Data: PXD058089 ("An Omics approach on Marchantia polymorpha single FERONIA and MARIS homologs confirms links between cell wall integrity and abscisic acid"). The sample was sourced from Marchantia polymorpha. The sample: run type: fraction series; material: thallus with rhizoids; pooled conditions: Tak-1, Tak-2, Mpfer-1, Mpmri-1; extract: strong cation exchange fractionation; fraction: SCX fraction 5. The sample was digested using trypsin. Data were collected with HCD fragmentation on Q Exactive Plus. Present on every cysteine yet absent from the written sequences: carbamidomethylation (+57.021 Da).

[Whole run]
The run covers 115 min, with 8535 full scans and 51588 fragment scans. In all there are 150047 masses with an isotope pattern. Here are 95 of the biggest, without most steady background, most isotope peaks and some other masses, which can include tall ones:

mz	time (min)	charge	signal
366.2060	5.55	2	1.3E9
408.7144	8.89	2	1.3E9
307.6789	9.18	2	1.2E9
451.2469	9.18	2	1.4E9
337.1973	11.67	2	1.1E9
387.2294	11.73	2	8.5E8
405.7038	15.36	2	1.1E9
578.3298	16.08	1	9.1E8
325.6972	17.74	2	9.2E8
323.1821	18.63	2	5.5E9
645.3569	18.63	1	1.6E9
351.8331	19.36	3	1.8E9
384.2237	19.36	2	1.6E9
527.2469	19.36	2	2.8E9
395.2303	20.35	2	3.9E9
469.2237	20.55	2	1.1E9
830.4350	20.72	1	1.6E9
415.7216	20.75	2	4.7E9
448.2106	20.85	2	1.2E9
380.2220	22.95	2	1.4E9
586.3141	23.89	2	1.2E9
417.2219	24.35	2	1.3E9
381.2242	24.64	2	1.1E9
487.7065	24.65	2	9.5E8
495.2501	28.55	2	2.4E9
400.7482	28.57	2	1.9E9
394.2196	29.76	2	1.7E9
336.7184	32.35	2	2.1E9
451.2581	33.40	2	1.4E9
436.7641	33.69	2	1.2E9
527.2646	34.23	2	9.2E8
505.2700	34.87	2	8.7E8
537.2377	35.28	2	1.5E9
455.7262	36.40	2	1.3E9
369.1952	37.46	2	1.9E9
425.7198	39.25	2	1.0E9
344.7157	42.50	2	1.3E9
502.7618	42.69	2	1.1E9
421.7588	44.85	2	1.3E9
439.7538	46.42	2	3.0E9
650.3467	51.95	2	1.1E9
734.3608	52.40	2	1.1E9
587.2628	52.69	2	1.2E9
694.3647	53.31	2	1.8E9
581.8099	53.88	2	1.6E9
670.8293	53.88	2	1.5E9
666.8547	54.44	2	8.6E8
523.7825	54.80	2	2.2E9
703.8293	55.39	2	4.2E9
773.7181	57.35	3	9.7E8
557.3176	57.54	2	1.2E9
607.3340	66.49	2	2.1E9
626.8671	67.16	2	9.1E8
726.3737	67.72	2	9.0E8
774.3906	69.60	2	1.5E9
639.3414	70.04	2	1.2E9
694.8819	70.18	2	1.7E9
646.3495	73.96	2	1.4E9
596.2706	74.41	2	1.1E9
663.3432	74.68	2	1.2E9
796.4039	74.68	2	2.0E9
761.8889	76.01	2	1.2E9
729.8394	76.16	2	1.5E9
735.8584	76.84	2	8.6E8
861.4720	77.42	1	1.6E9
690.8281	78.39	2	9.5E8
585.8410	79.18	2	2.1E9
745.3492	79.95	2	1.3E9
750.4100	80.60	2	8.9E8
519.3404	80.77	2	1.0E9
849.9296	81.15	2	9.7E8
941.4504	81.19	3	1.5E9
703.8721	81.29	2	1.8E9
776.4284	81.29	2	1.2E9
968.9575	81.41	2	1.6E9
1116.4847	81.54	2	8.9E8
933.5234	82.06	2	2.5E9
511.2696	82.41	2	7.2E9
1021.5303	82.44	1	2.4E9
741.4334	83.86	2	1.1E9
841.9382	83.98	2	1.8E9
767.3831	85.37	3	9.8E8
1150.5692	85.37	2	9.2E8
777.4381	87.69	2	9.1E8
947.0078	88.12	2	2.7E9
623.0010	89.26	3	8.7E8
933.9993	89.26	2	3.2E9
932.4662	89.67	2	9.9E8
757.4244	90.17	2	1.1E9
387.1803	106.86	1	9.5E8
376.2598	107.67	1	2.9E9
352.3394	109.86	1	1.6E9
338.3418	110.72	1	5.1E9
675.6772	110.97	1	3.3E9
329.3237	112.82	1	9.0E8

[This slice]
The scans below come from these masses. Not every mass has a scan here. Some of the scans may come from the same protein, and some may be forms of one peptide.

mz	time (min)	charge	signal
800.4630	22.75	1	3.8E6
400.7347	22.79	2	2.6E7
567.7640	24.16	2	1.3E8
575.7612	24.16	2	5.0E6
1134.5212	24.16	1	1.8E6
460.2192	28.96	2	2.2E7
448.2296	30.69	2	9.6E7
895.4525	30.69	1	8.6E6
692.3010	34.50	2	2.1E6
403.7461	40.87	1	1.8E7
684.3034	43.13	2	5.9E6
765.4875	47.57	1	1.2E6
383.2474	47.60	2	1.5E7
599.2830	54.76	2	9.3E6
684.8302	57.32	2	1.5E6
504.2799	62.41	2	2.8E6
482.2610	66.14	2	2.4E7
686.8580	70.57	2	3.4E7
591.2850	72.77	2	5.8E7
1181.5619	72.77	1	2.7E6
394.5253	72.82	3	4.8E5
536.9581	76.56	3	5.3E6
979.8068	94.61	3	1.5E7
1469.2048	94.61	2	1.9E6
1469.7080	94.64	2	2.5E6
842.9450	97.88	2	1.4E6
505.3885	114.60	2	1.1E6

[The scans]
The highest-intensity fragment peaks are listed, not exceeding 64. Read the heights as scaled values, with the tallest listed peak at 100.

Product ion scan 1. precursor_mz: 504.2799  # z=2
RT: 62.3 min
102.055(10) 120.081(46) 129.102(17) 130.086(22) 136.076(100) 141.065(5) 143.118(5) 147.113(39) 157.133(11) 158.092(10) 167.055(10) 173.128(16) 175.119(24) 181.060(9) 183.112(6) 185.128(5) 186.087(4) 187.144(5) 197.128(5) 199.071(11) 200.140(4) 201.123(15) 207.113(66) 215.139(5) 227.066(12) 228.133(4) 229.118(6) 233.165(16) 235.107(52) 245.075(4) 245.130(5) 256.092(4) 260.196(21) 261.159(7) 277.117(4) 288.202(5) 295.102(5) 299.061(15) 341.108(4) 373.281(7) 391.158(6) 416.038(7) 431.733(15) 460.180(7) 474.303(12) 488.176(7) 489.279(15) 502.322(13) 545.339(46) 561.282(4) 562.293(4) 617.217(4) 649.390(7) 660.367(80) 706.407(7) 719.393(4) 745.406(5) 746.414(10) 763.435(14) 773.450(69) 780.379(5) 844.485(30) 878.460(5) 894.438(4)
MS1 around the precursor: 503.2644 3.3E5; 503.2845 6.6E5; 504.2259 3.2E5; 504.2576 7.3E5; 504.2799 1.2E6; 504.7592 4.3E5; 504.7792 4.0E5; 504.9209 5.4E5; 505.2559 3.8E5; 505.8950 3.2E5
Leading candidate: YAIDASIVR, probability 0.99
Protein: Cullin-1 (MARPO_0012s0104, A0A2R6XJA2)
Marked peaks: immonium Y 136.076, y6 660.367, y7 773.450, a2 207.113, b2 235.107, y5 545.339, y8 844.485, y1 175.119, internal SI-CO 173.128, internal SI 201.123, y4 474.303, internal AI-CO 157.133, y1-NH3 158.092, internal SI-H2O 183.112, internal ID 229.118, internal AI 185.128
Probably co-isolated: EDGGFEIIK, charge 2, m/z 504.26; its peaks: y1 147.113, b2 245.075, y2 260.196, y3 373.281, y4 502.322, y5 649.390, y6 706.407, y7 763.435, y8 878.460

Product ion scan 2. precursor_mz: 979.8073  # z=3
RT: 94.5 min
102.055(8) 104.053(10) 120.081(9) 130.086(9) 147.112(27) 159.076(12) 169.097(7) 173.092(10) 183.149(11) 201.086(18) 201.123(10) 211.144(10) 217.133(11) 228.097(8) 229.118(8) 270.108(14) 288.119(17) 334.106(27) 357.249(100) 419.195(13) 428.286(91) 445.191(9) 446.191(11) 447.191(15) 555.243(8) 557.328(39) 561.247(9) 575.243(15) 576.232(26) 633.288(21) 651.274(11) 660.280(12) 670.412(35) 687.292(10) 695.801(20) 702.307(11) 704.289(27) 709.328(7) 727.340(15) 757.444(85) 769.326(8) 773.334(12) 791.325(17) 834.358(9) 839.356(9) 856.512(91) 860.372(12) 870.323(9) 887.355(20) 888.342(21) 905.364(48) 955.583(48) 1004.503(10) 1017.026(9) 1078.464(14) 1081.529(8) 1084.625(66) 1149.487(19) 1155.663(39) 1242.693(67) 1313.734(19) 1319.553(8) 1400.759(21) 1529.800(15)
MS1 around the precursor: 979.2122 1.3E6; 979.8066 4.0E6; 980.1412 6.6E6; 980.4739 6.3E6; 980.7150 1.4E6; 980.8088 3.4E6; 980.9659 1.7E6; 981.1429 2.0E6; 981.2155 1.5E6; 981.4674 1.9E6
Leading candidate: MSDLEQSNPFSTAESASAEVVSLEAPIK, probability 0.99
Protein: Uncharacterized protein (AXG93_3468s1000, A0A176WIN3)
Marked peaks: y3 357.249, y8 856.512, y4 428.286, y7 757.444, y12 1242.693, y10 1084.625, y9 955.583, b8 905.364, y11 1155.663, y5 557.328, y6 670.412, b3 334.106, b6 704.289, y1 147.112, b5 576.232, b8-NH3 888.342, y14 1400.759, internal PFSTAE 633.288, b8-H2O 887.355, y13 1313.734, b10 1149.487, internal AE 201.086, internal AES 288.119, b7 791.325, b4 447.191, y15 1529.800, internal AES-H2O 270.108, a4 419.195, internal SA 159.076, internal PI-CO 183.149, internal SL 201.123, internal TA 173.092, immonium M 104.053, internal PI 211.144, internal SDLE 445.191, y1-NH3 130.086, y20²⁺ 1017.026, immonium F 120.081, internal DL 229.118, immonium E 102.055, b12-H2O 1319.553, internal AP 169.097

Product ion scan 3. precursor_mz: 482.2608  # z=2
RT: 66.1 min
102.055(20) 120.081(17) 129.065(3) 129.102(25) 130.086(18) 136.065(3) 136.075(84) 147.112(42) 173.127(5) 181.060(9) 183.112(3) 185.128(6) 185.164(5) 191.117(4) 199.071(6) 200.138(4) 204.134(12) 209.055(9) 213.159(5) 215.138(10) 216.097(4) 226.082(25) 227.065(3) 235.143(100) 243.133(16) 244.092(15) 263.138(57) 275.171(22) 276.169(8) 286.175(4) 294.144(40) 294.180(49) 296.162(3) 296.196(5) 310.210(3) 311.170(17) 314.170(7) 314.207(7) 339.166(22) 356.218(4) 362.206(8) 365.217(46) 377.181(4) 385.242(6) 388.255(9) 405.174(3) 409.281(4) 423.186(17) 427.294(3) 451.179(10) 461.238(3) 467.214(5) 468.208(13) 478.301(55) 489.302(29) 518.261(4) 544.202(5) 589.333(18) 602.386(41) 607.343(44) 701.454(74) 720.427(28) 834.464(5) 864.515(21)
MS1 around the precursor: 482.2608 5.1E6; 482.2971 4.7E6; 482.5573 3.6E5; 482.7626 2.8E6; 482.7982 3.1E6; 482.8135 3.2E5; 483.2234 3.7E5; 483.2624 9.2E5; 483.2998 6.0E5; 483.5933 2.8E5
Leading candidate: ENLELAFK, probability 0.99
Protein: Uncharacterized protein (AXG93_1052s1140, A0A176VV92)
Marked peaks: y4 478.301, y2 294.180, y3 365.217, y5 607.343, y1 147.112, y6 720.427, y1-H2O 129.102, b2-H2O 226.082, b3-H2O 339.166, a1 102.055, y5-H2O 589.333, y1-NH3 130.086, immonium F 120.081, b2 244.092, b4-H2O 468.208, y2-H2O 276.169, internal ELA 314.170, y7 834.464, a2 216.097, internal LEL 356.218, b2-NH3 227.065, internal ELAF 461.238, internal ELA-H2O 296.162
Probably co-isolated: VYVITLAGK, charge 2, m/z 482.30; its peaks: y2 204.134, b2 263.138, y3 275.171, b3 362.206, y4 388.255, y5 489.302, y6 602.386, y7 701.454, y8 864.515

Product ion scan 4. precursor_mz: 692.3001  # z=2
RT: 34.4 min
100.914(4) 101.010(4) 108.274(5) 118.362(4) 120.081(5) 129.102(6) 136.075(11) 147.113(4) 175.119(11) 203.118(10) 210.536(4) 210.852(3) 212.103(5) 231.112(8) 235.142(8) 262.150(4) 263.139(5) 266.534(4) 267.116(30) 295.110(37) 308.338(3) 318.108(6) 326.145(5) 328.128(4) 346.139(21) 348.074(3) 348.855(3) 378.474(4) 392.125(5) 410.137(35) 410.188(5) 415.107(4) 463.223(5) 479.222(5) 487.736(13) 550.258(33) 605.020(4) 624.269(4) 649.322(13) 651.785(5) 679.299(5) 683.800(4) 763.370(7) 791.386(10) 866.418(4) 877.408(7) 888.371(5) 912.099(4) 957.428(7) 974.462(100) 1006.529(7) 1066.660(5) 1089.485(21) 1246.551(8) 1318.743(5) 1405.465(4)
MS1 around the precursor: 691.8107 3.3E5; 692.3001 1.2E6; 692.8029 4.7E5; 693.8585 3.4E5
Leading candidate: M(+15.99)FDPNNVSSNSR, probability 0.99
Protein: Uncharacterized protein (Mp_5g09440, A0AAF6BGL2)
Marked peaks: y9 974.462, b2 295.110, b3 410.137, y5 550.258, a2 267.116, b3-CH4SO 346.139, y10 1089.485, y6 649.322, y9²⁺ 487.736, y1 175.119, b2-CH4SO 231.112, y9-NH3 957.428, y7 763.370, y8 877.408, internal PNN 326.145, immonium F 120.081, y9-NH3²⁺ 479.222, y4 463.223, b3-H2O 392.125, internal PN 212.103, y2 262.150

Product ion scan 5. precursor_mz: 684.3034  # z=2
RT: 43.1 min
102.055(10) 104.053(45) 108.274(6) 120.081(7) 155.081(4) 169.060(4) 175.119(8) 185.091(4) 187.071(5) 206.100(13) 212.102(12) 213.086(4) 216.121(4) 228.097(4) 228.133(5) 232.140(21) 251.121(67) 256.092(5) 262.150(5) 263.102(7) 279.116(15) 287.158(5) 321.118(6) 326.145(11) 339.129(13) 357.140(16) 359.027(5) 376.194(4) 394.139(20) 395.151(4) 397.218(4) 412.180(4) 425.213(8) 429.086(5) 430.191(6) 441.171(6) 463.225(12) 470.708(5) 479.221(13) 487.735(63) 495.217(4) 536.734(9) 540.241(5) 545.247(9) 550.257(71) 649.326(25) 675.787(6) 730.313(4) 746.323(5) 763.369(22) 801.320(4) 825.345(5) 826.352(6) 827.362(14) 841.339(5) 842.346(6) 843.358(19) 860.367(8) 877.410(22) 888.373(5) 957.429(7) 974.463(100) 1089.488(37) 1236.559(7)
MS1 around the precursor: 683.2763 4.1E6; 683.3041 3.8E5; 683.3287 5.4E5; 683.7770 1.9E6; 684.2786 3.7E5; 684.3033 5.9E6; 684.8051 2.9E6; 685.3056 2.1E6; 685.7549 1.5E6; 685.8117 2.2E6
Compared with scan 4, the neutral mass is about 15.99 Da lighter. The peaks in common include scan 4's y4, y5, y6, y7, y8, y9, y9²⁺ and y10. Shifted by that mass: scan 4's b2 to 279.116, b3 to 394.139.
Leading candidate: MFDPNNVSSNSR, probability 0.99
Protein: Uncharacterized protein (Mp_5g09440, A0AAF6BGL2)
Marked peaks: y9 974.463, y5 550.257, a2 251.121, y9²⁺ 487.735, immonium M 104.053, y10 1089.488, y6 649.326, y7 763.369, y8 877.410, b3 394.139, b2 279.116, y9-NH3²⁺ 479.221, y4 463.225, internal PN 212.102, internal PNN 326.145, y10-NH3²⁺ 536.734, y10²⁺ 545.247, y1 175.119, internal PNNV 425.213, y9-NH3 957.429, internal FD 263.102, y11 1236.559, immonium F 120.081, p-NH3²⁺ 675.787, internal DPNN 441.171, y2 262.150, internal DP-CO 185.091, internal DP 213.086, b7-NH3 801.320, y3 376.194

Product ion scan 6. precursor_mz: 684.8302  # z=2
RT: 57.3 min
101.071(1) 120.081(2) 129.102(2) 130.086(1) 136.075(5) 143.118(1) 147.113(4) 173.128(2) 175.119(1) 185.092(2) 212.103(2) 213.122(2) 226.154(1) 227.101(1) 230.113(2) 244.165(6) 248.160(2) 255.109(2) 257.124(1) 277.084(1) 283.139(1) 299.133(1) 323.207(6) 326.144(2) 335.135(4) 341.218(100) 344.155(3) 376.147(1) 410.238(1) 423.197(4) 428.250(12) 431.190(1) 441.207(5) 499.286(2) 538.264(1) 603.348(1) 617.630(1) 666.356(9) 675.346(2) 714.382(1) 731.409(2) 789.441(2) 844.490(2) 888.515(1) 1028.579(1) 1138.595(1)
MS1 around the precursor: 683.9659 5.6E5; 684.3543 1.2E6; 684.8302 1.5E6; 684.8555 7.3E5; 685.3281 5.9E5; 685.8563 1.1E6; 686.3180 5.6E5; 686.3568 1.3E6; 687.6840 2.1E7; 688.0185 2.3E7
Leading candidate: M(+15.99)EGM(+15.99)VTDLTLAR, probability 0.90
Protein: Cullin-1 (MARPO_0012s0104, A0A2R6XJA2)
Marked peaks: y7 789.441, y1 175.119, y8 888.515, y10-CH4SO 1028.579, b2 277.084

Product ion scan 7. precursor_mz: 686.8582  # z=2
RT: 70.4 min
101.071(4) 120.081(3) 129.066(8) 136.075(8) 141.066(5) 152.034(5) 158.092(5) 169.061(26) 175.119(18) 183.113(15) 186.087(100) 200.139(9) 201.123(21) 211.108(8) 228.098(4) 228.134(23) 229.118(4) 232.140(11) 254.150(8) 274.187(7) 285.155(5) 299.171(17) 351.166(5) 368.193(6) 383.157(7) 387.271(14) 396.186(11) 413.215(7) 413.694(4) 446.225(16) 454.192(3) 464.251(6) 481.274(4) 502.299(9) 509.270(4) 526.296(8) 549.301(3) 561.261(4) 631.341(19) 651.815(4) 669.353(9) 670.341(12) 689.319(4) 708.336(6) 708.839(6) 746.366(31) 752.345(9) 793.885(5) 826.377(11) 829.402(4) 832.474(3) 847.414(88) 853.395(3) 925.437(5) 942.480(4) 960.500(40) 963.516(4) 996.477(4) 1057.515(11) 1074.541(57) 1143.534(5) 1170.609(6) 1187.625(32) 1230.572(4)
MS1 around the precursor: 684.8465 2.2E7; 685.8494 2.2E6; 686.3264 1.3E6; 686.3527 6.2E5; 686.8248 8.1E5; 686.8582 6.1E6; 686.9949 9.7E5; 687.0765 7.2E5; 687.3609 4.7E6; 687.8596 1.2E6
Leading candidate: GQLNLTDEDIVR, probability 0.99
Protein: Cullin-1 (MARPO_0012s0104, A0A2R6XJA2)
Marked peaks: b2 186.087, y7 847.414, y9 1074.541, y8 960.500, y10 1187.625, y6 746.366, b2-NH3 169.061, internal LN 228.134, internal DI-CO 201.123, y5 631.341, y1 175.119, b3 299.171, y3 387.271, y9-NH3 1057.515, b4-NH3 396.186, internal LN-CO 200.139, y4 502.299, b5 526.296, b4 413.215, y2 274.187, y10-NH3 1170.609, a2 158.092, internal DI 229.118, b5-NH3 509.270, y8-H2O 942.480, y7-H2O 829.402, immonium Q 101.071

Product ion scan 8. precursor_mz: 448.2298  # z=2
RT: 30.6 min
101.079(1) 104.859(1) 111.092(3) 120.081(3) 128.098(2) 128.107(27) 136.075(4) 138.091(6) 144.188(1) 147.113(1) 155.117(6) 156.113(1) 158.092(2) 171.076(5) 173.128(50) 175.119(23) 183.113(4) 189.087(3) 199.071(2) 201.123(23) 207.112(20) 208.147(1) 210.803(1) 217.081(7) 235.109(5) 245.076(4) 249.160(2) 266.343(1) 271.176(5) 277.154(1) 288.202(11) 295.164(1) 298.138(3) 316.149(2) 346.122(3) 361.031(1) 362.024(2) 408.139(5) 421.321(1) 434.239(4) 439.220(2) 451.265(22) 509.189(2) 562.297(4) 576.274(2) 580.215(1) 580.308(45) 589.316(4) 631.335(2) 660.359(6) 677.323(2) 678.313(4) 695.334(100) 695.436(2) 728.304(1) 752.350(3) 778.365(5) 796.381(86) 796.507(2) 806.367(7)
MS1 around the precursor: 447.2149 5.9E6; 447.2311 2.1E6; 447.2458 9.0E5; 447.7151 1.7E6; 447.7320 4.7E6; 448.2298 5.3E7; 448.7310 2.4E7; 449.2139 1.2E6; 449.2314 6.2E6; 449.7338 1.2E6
Leading candidate: VTDEYIR, probability 0.99
Protein: Uncharacterized protein (AXG93_3468s1000, A0A176WIN3)
Marked peaks: y5 695.334, y6 796.381, a2 173.128, y4 580.308, b2 201.123, y1 175.119, y3 451.265, y2 288.202, internal TD 217.081, y6-H2O 778.365, y2-NH3 271.176, internal DEY 408.139, immonium Y 136.075, b2-H2O 183.113, internal DE 245.076, y3-NH3 434.239, y5-NH3 678.313, y4-H2O 562.297, internal TDE 346.122, b3-H2O 298.138, internal TD-CO 189.087, y1-NH3 158.092, internal TDEY 509.189, internal TD-H2O 199.071, p-H2O²⁺ 439.220, b3 316.149, y5-H2O 677.323, internal YI-CO 249.160, internal YI 277.154

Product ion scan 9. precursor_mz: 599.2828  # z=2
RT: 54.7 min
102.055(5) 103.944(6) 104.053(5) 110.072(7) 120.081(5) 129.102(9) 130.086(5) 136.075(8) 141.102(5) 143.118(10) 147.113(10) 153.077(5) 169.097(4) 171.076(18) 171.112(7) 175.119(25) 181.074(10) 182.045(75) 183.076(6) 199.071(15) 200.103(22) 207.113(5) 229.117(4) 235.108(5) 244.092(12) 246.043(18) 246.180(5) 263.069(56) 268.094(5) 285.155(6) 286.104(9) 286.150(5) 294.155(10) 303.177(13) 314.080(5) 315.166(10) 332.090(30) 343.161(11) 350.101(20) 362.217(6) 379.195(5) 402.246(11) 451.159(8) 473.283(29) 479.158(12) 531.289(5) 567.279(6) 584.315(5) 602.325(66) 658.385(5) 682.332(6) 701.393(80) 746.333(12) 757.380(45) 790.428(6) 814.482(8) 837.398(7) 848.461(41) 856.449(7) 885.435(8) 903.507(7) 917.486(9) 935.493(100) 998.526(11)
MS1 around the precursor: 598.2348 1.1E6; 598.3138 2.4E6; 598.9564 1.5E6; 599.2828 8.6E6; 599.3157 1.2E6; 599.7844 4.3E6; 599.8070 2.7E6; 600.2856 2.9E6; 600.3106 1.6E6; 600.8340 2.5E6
Leading candidate: DM(+15.99)SFVEAVQR, probability 0.99
Protein: Uncharacterized protein (AXG93_3468s1000, A0A176WIN3)
Marked peaks: y8 935.493, y6 701.393, y5 602.325, b2 263.069, y7 848.461, b3-H2O 332.090, y4 473.283, y1 175.119, b3 350.101, b2-CH4SO 199.071, y2 303.177, b4-H2O 479.158, y3 402.246, internal AV-CO 143.118, y8-H2O 917.486, b3-CH4SO 286.104, internal AV 171.112, p-CH4SO²⁺ 567.279, immonium F 120.081, y5-H2O 584.315, immonium M 104.053, immonium E 102.055, internal SF 235.108, y2-NH3 286.150, internal SF-CO 207.113, internal VE 229.117
Probably co-isolated: AGDVVPELGADR, charge 2, m/z 599.81; its peaks: b3 244.092, b4 343.161, y5 531.289, y7 757.380, y8 856.449

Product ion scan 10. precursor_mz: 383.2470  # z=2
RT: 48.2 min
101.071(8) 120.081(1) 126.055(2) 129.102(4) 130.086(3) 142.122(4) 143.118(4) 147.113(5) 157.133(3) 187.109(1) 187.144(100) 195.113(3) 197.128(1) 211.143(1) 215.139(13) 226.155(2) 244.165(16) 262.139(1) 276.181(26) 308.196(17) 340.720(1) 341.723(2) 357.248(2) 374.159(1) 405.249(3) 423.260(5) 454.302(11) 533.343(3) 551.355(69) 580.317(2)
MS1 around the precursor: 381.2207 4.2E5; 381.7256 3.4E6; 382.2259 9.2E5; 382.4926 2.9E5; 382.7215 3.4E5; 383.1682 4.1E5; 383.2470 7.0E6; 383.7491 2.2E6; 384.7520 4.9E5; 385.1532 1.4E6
Leading candidate: TIPPLPK, probability 0.98
Protein: Uncharacterized protein (AXG93_3468s1000, A0A176WIN3)
Marked peaks: a2 187.144, y5 551.355, y5²⁺ 276.181, internal IPP 308.196, y2 244.165, b2 215.139, y4 454.302, y1 147.113, y1-H2O 129.102, internal PP 195.113, internal PPLP 405.249, y1-NH3 130.086, y3 357.248, y2-H2O 226.155, internal IP 211.143, b2-H2O 197.128

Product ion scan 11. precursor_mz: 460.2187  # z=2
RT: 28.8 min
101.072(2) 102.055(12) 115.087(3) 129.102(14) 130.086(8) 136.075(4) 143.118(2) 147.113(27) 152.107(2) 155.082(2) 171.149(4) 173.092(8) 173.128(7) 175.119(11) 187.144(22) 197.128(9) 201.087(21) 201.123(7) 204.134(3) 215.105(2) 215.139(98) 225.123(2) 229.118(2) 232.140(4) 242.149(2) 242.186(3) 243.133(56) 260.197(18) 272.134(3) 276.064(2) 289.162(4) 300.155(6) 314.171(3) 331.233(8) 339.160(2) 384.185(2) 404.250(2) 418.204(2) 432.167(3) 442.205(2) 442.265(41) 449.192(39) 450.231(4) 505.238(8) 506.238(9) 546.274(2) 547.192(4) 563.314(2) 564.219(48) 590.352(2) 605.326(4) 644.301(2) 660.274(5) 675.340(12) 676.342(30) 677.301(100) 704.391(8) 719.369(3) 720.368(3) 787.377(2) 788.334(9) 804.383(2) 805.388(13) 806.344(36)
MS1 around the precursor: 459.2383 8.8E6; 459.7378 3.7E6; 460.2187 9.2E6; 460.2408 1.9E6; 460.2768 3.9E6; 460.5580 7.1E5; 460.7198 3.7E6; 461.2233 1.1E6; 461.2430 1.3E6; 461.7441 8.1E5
Leading candidate: LEIDCNR, probability 0.99
Protein: Uncharacterized protein (AXG93_3468s1000, A0A176WIN3)
Marked peaks: y5 677.301, a2 215.139, b2 243.133, y4 564.219, y3 449.192, y6 806.344, immonium E 102.055, y1 175.119, y6-H2O 788.334, internal ID-CO 201.123, y5-NH3 660.274, y2 289.162, y4-NH3 547.192, y2-NH3 272.134, y3-NH3 432.167, b2-H2O 225.123, internal DC 276.064, internal ID 229.118
Probably co-isolated: IEGLSGEGR, charge 2, m/z 459.24; its peaks: y2 232.140, b3 300.155, y4 418.204, y5 505.238, y7 675.340, y8 804.383

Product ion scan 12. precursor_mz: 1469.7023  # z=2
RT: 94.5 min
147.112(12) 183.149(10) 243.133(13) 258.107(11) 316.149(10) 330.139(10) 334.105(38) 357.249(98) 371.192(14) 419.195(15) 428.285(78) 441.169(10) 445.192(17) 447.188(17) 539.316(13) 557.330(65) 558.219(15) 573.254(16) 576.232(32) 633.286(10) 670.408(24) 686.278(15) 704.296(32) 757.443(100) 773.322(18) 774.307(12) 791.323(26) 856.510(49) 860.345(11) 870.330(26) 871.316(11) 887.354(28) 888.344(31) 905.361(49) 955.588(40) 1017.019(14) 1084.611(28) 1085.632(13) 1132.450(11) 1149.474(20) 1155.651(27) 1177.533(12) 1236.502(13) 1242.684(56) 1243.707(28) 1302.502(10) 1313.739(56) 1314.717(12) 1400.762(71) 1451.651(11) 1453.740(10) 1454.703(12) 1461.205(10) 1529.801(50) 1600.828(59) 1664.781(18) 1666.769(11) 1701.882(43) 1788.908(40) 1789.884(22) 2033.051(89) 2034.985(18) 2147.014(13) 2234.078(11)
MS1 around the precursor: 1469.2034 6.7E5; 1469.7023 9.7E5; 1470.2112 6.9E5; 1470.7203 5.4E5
Leading candidate: MSDLEQSNPFSTAESASAEVVSLEAPIK at M+1, probability 0.98
Protein: Uncharacterized protein (AXG93_3468s1000, A0A176WIN3)
Marked peaks: y7 757.443, y3 357.249, y20 2033.051, y4 428.285, y14 1400.762, y5 557.330, y16 1600.828, y12 1242.684, y13 1313.739, y15 1529.801, b8 905.361, y8 856.510, y17 1701.882, y18 1788.908, y9 955.588, b3 334.105, b6 704.296, b5 576.232, b8-NH3 888.344, y10 1084.611, b8-H2O 887.354, y11 1155.651, b7 791.323, y6 670.408, b10 1149.474, b7-H2O 773.322, internal SDLE 445.192, b4 447.188, b5-H2O 558.219, a4 419.195, b6-H2O 686.278, y20²⁺ 1017.019, internal LEQ 371.192, b11 1236.502, internal LE 243.133, y5-H2O 539.316, y1 147.112, b7-NH3 774.307, b10-NH3 1132.450, internal EQ 258.107, y22 2234.078, internal PFSTAE 633.286, internal QSN 330.139, internal SDL 316.149

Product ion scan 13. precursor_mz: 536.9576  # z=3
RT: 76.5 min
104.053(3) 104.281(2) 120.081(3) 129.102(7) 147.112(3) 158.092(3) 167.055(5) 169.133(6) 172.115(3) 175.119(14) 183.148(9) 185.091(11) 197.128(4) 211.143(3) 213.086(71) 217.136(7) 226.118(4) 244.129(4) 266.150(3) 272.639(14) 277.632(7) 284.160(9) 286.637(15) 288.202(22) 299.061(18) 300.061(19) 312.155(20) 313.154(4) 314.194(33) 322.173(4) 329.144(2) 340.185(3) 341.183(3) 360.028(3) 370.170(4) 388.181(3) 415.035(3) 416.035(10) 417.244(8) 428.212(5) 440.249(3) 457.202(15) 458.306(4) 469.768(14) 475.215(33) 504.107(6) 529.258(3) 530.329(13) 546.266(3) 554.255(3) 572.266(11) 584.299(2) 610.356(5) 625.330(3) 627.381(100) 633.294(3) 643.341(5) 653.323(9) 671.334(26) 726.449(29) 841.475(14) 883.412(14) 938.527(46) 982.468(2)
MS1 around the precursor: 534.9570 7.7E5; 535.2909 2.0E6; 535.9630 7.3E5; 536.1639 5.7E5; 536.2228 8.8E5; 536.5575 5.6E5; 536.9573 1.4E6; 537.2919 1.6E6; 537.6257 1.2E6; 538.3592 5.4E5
Leading candidate: DKSGSPVPDVPIELR, probability 0.99
Protein: Uncharacterized protein (Mp_5g09440, A0AAF6BGL2)
Marked peaks: y5 627.381, internal PD 213.086, y8 938.527, b5 475.215, y5²⁺ 314.194, y6 726.449, b7 671.334, y2 288.202, internal VPD 312.155, b5-H2O 457.202, b6²⁺ 286.637, y1 175.119, y8²⁺ 469.768, y7 841.475, b9 883.412, y4 530.329, b6 572.266, internal SP 185.091, internal PI-CO 183.148, b7-H2O 653.323, internal SPV 284.160, y3 417.244, b6-H2O²⁺ 277.632, internal PV-CO 169.133, a7 643.341, y5-NH3 610.356, b2 244.129, internal PV 197.128, b4-H2O 370.170, b2-H2O 226.118, internal PIE-H2O 322.173, internal PI 211.143, internal PIE 340.185, b4 388.181, b6-H2O 554.255, internal GSPV 341.183, internal SPV-H2O 266.150, y1-NH3 158.092, internal SGSP 329.144

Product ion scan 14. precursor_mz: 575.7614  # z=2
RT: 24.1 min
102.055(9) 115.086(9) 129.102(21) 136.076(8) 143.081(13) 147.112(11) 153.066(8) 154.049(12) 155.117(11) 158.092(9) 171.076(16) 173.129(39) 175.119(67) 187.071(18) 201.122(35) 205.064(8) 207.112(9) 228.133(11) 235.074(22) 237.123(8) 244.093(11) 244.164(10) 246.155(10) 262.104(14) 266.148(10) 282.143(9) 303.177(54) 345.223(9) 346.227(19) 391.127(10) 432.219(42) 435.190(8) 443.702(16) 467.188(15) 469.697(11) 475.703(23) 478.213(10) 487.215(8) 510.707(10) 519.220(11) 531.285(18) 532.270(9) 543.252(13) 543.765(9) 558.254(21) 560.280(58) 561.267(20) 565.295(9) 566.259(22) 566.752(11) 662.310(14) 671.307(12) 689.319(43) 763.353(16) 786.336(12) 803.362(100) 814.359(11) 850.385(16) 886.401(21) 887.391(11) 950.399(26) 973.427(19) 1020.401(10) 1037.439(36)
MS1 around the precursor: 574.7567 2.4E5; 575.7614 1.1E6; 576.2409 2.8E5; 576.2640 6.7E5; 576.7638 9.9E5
Leading candidate: LSM(+15.99)NEQEQR, probability 0.99
Protein: Uncharacterized protein (AXG93_3468s1000, A0A176WIN3)
Marked peaks: y6 803.362, y1 175.119, y4 560.280, y2 303.177, y5 689.319, y3 432.219, a2 173.129, y8 1037.439, b2 201.122, y7 950.399, y7²⁺ 475.703, internal SM(+15.99) 235.074, y7-CH4SO 886.401, y8-CH4SO 973.427, y7-CH4SO²⁺ 443.702, y7-NH3²⁺ 467.188, y4-NH3 543.252, y6-NH3 786.336, y5-H2O 671.307, p-H2O²⁺ 566.752, y8²⁺ 519.220, internal NE 244.093, internal M(+15.99)NE 391.127, y8-NH3²⁺ 510.707, y8-NH3 1020.401, immonium E 102.055, p-CH4SO²⁺ 543.765, y1-NH3 158.092

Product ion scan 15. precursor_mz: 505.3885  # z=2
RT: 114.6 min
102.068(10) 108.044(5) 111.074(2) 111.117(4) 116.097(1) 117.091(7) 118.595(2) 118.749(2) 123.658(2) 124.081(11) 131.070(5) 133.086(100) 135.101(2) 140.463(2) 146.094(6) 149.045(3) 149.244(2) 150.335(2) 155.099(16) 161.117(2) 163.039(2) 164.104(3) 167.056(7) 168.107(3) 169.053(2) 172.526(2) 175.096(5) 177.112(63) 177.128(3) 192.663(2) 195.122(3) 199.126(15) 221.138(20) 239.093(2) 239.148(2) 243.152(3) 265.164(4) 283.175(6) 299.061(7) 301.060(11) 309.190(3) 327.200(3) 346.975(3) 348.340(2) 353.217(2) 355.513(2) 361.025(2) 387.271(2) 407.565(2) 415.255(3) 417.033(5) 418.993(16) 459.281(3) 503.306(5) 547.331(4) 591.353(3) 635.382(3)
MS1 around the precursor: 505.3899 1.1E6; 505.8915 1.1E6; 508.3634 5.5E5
Leading candidate: no confident match

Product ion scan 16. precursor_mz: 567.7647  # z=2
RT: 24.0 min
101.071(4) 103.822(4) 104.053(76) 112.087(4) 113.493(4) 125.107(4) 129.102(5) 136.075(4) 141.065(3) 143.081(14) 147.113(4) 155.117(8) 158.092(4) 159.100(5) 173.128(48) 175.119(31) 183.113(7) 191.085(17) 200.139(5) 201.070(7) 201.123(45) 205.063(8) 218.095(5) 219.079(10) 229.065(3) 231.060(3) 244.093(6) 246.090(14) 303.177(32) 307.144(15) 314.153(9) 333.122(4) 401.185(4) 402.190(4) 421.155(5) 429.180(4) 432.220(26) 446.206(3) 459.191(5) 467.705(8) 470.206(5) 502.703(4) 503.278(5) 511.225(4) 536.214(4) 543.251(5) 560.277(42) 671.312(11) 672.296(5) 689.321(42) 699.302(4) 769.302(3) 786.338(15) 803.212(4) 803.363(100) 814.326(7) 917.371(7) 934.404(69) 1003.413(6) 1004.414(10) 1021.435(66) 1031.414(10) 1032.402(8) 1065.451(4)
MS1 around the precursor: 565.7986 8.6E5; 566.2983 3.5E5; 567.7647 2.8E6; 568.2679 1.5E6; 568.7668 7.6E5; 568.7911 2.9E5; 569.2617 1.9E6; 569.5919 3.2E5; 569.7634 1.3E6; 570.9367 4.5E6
Relative to scan 14, this peptide measures about 15.99 Da lighter. Shared peaks include that scan's b2, y1, y2, y3, y4, y5 and y6. Shifted by that mass, divided by the ion's charge: that scan's y7 to 934.404, y7²⁺ to 467.705, y8 to 1021.435, y8²⁺ to 511.225.
Leading candidate: LSMNEQEQR, probability 0.99
Protein: Uncharacterized protein (AXG93_3468s1000, A0A176WIN3)
Marked peaks: y6 803.363, immonium M 104.053, y7 934.404, y8 1021.435, a2 173.128, b2 201.123, y5 689.321, y4 560.277, y2 303.177, y1 175.119, y3 432.220, internal SM-CO 191.085, y6-NH3 786.338, internal MN 246.090, y5-H2O 671.312, internal SM 219.079, y8-NH3 1004.414, b3-H2O 314.153, y7²⁺ 467.705, b2-H2O 183.113, y7-NH3 917.371, internal SM-H2O 201.070, internal NE 244.093, y7-NH3²⁺ 459.191, internal MN-CO 218.095, y4-NH3 543.251, y5-NH3 672.296, y1-NH3 158.092, y8²⁺ 511.225, y8-NH3²⁺ 502.703, immonium R-NH3 112.087, immonium Q 101.071, b4-NH3 429.180, internal SMN 333.122, b4 446.206

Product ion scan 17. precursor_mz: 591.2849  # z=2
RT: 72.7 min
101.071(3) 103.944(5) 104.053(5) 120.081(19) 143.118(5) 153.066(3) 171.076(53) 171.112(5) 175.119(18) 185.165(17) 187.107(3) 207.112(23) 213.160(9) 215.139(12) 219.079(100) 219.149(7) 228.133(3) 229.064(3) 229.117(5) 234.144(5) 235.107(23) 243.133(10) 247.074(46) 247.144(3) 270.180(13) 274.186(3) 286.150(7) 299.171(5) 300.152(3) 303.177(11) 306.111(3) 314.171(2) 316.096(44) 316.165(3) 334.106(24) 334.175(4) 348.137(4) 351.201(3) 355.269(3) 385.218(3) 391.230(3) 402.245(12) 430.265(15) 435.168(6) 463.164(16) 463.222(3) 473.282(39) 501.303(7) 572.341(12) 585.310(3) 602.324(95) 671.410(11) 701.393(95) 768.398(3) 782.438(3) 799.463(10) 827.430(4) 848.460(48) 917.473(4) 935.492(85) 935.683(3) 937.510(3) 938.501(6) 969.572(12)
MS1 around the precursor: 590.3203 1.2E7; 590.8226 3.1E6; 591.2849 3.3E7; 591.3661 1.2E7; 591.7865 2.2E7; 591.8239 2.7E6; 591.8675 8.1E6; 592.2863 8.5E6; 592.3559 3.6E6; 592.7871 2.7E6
Against scan 9, the neutral mass is about 16.00 Da lighter. The peaks in common include that scan's y1, y2, y3, y4, y5, y6, y7 and y8. Shifted by that mass: scan 9's b2 to 247.074, b3 to 334.106.
Leading candidate: DMSFVEAVQR, probability 0.99
Protein: Uncharacterized protein (AXG93_3468s1000, A0A176WIN3)
Marked peaks: a2 219.079, y6 701.393, y5 602.324, y8 935.492, y7 848.460, b2 247.074, b3-H2O 316.096, y4 473.282, b3 334.106, internal SF-CO 207.112, internal SF 235.107, immonium F 120.081, y1 175.119, b4-H2O 463.164, y3 402.245, y2 303.177, internal FV-CO 219.149, y2-NH3 286.150, internal AVQ 299.171, internal VE 229.117, immonium M 104.053, internal AV-CO 143.118, internal AV 171.112, internal SFV 334.175, y8-H2O 917.473, immonium Q 101.071, b2-H2O 229.064, internal FV 247.144, internal VQ 228.133, internal VEA 300.152, y3-NH3 385.218, a3 306.111, y6²⁺ 351.201, internal SFV-H2O 316.165
Probably co-isolated: VLGLQVAAPVSK, charge 2, m/z 591.37; its peaks: b2 213.160, y2 234.144, b3 270.180, y4 430.265, y5 501.303, y6 572.341, y7 671.410, y8 799.463, y10 969.572

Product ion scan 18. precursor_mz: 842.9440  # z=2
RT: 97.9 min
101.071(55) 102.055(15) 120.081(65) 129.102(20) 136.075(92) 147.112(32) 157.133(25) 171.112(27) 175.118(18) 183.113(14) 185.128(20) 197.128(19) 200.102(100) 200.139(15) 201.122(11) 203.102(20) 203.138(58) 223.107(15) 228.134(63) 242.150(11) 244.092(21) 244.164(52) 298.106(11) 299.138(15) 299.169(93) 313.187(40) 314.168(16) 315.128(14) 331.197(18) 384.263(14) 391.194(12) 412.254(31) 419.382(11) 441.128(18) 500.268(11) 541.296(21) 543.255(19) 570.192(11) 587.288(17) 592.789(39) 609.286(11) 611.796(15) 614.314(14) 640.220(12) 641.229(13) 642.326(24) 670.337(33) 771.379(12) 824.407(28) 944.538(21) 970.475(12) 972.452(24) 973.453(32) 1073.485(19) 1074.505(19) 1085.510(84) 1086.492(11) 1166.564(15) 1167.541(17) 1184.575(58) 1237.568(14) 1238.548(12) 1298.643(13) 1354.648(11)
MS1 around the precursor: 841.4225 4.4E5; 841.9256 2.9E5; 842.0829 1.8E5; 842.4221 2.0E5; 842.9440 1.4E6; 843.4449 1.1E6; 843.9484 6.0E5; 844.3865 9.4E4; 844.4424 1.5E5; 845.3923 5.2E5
Leading candidate: ALNLEETAQDVVAQIA, probability 0.99
Protein: Selenoprotein H (AXG93_17s1070, A0A176VHG2)
Marked peaks: b3 299.169, b10 1085.510, y2 203.138, b11 1184.575, immonium Q 101.071, y3-H2O 313.187, b6 670.337, b4 412.254, b8-H2O 824.407, a2 157.133, b5 541.296, b2 185.128, y3 331.197, b11-NH3 1167.541, y3-NH3 314.168, immonium E 102.055, b11-H2O 1166.564, internal AQD 315.128, b9 970.475, b7 771.379

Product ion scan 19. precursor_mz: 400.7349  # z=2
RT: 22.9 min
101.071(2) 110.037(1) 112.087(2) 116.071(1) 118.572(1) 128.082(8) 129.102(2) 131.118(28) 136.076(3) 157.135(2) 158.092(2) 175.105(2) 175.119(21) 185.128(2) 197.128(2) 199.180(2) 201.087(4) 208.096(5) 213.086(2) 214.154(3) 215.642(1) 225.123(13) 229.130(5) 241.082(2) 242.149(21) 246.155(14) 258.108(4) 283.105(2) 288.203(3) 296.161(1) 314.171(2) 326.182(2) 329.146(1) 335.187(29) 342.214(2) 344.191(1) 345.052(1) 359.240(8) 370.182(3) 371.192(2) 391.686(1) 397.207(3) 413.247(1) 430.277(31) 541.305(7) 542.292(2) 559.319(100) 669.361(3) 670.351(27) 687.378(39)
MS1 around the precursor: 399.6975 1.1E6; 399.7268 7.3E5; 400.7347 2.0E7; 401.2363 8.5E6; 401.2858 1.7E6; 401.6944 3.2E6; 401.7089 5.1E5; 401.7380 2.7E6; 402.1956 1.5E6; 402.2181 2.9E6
Leading candidate: IQEAIAR, probability 0.99
Protein: Uncharacterized protein (AXG93_3468s1000, A0A176WIN3)
Marked peaks: y5 559.319, y6 687.378, y4 430.277, y6-H2O²⁺ 335.187, y6-NH3 670.351, b2 242.149, y1 175.119, y2 246.155, b2-NH3 225.123, y3 359.240, y5-H2O 541.305, y2-NH3 229.130, internal EA 201.087, internal QE 258.108, y6-H2O 669.361, a2 214.154, b3 371.192, y1-NH3 158.092, internal EAI 314.171, y3-NH3 342.214, immonium Q 101.071, immonium R-NH3 112.087, y5-NH3 542.292, internal AI-CO 157.135, internal AI 185.128, internal EAI-H2O 296.161, internal QEA 329.146, y6²⁺ 344.191, y4²⁺ 215.642, y4-NH3 413.247

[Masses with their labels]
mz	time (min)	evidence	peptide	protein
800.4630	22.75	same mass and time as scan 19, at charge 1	IQEAIAR	Uncharacterized protein (A0A176WIN3)
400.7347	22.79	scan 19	IQEAIAR	Uncharacterized protein (A0A176WIN3)
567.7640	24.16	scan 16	LSMNEQEQR	Uncharacterized protein (A0A176WIN3)
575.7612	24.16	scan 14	LSM(+15.99)NEQEQR	Uncharacterized protein (A0A176WIN3)
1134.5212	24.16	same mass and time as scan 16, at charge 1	LSMNEQEQR	Uncharacterized protein (A0A176WIN3)
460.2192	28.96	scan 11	LEIDCNR	Uncharacterized protein (A0A176WIN3)
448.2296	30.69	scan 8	VTDEYIR	Uncharacterized protein (A0A176WIN3)
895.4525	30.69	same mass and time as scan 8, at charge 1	VTDEYIR	Uncharacterized protein (A0A176WIN3)
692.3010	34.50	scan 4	M(+15.99)FDPNNVSSNSR	Uncharacterized protein (A0AAF6BGL2)
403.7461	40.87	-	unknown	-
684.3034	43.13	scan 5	MFDPNNVSSNSR	Uncharacterized protein (A0AAF6BGL2)
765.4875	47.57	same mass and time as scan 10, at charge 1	TIPPLPK	Uncharacterized protein (A0A176WIN3)
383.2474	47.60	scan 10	TIPPLPK	Uncharacterized protein (A0A176WIN3)
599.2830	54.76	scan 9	DM(+15.99)SFVEAVQR	Uncharacterized protein (A0A176WIN3)
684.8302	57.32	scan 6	M(+15.99)EGM(+15.99)VTDLTLAR	Cullin-1 (A0A2R6XJA2)
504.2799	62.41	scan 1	YAIDASIVR	Cullin-1 (A0A2R6XJA2)
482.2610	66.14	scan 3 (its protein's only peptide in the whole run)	ENLELAFK	Uncharacterized protein (A0A176VV92) (rests on one peptide)
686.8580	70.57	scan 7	GQLNLTDEDIVR	Cullin-1 (A0A2R6XJA2)
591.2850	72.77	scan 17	DMSFVEAVQR	Uncharacterized protein (A0A176WIN3)
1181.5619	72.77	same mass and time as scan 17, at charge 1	DMSFVEAVQR	Uncharacterized protein (A0A176WIN3)
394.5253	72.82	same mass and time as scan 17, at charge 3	DMSFVEAVQR	Uncharacterized protein (A0A176WIN3)
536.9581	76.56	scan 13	DKSGSPVPDVPIELR	Uncharacterized protein (A0AAF6BGL2)
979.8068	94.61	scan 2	MSDLEQSNPFSTAESASAEVVSLEAPIK	Uncharacterized protein (A0A176WIN3)
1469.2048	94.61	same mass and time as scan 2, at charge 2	MSDLEQSNPFSTAESASAEVVSLEAPIK	Uncharacterized protein (A0A176WIN3)
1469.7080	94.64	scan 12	MSDLEQSNPFSTAESASAEVVSLEAPIK at M+1	Uncharacterized protein (A0A176WIN3)
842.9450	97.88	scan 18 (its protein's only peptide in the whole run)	ALNLEETAQDVVAQIA	Selenoprotein H (A0A176VHG2) (rests on one peptide)
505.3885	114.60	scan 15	unknown	-

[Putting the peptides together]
- Scans 1, 6 and 7: 3 peptides of Cullin-1 (MARPO_0012s0104, A0A2R6XJA2). These scans cover residues 478-489, 603-614 and 678-686 of its 745 residues.
- Scans 2, 8, 9, 10, 11, 12, 14, 16, 17 and 19: 7 peptides of Uncharacterized protein (AXG93_3468s1000, A0A176WIN3). These scans cover residues 89-104, 223-250, 317-323 and 344-367 of its 472 residues.
- Scans 4, 5 and 13: 2 peptides of Uncharacterized protein (Mp_5g09440, A0AAF6BGL2). These scans cover residues 214-228 and 278-289 of its 325 residues.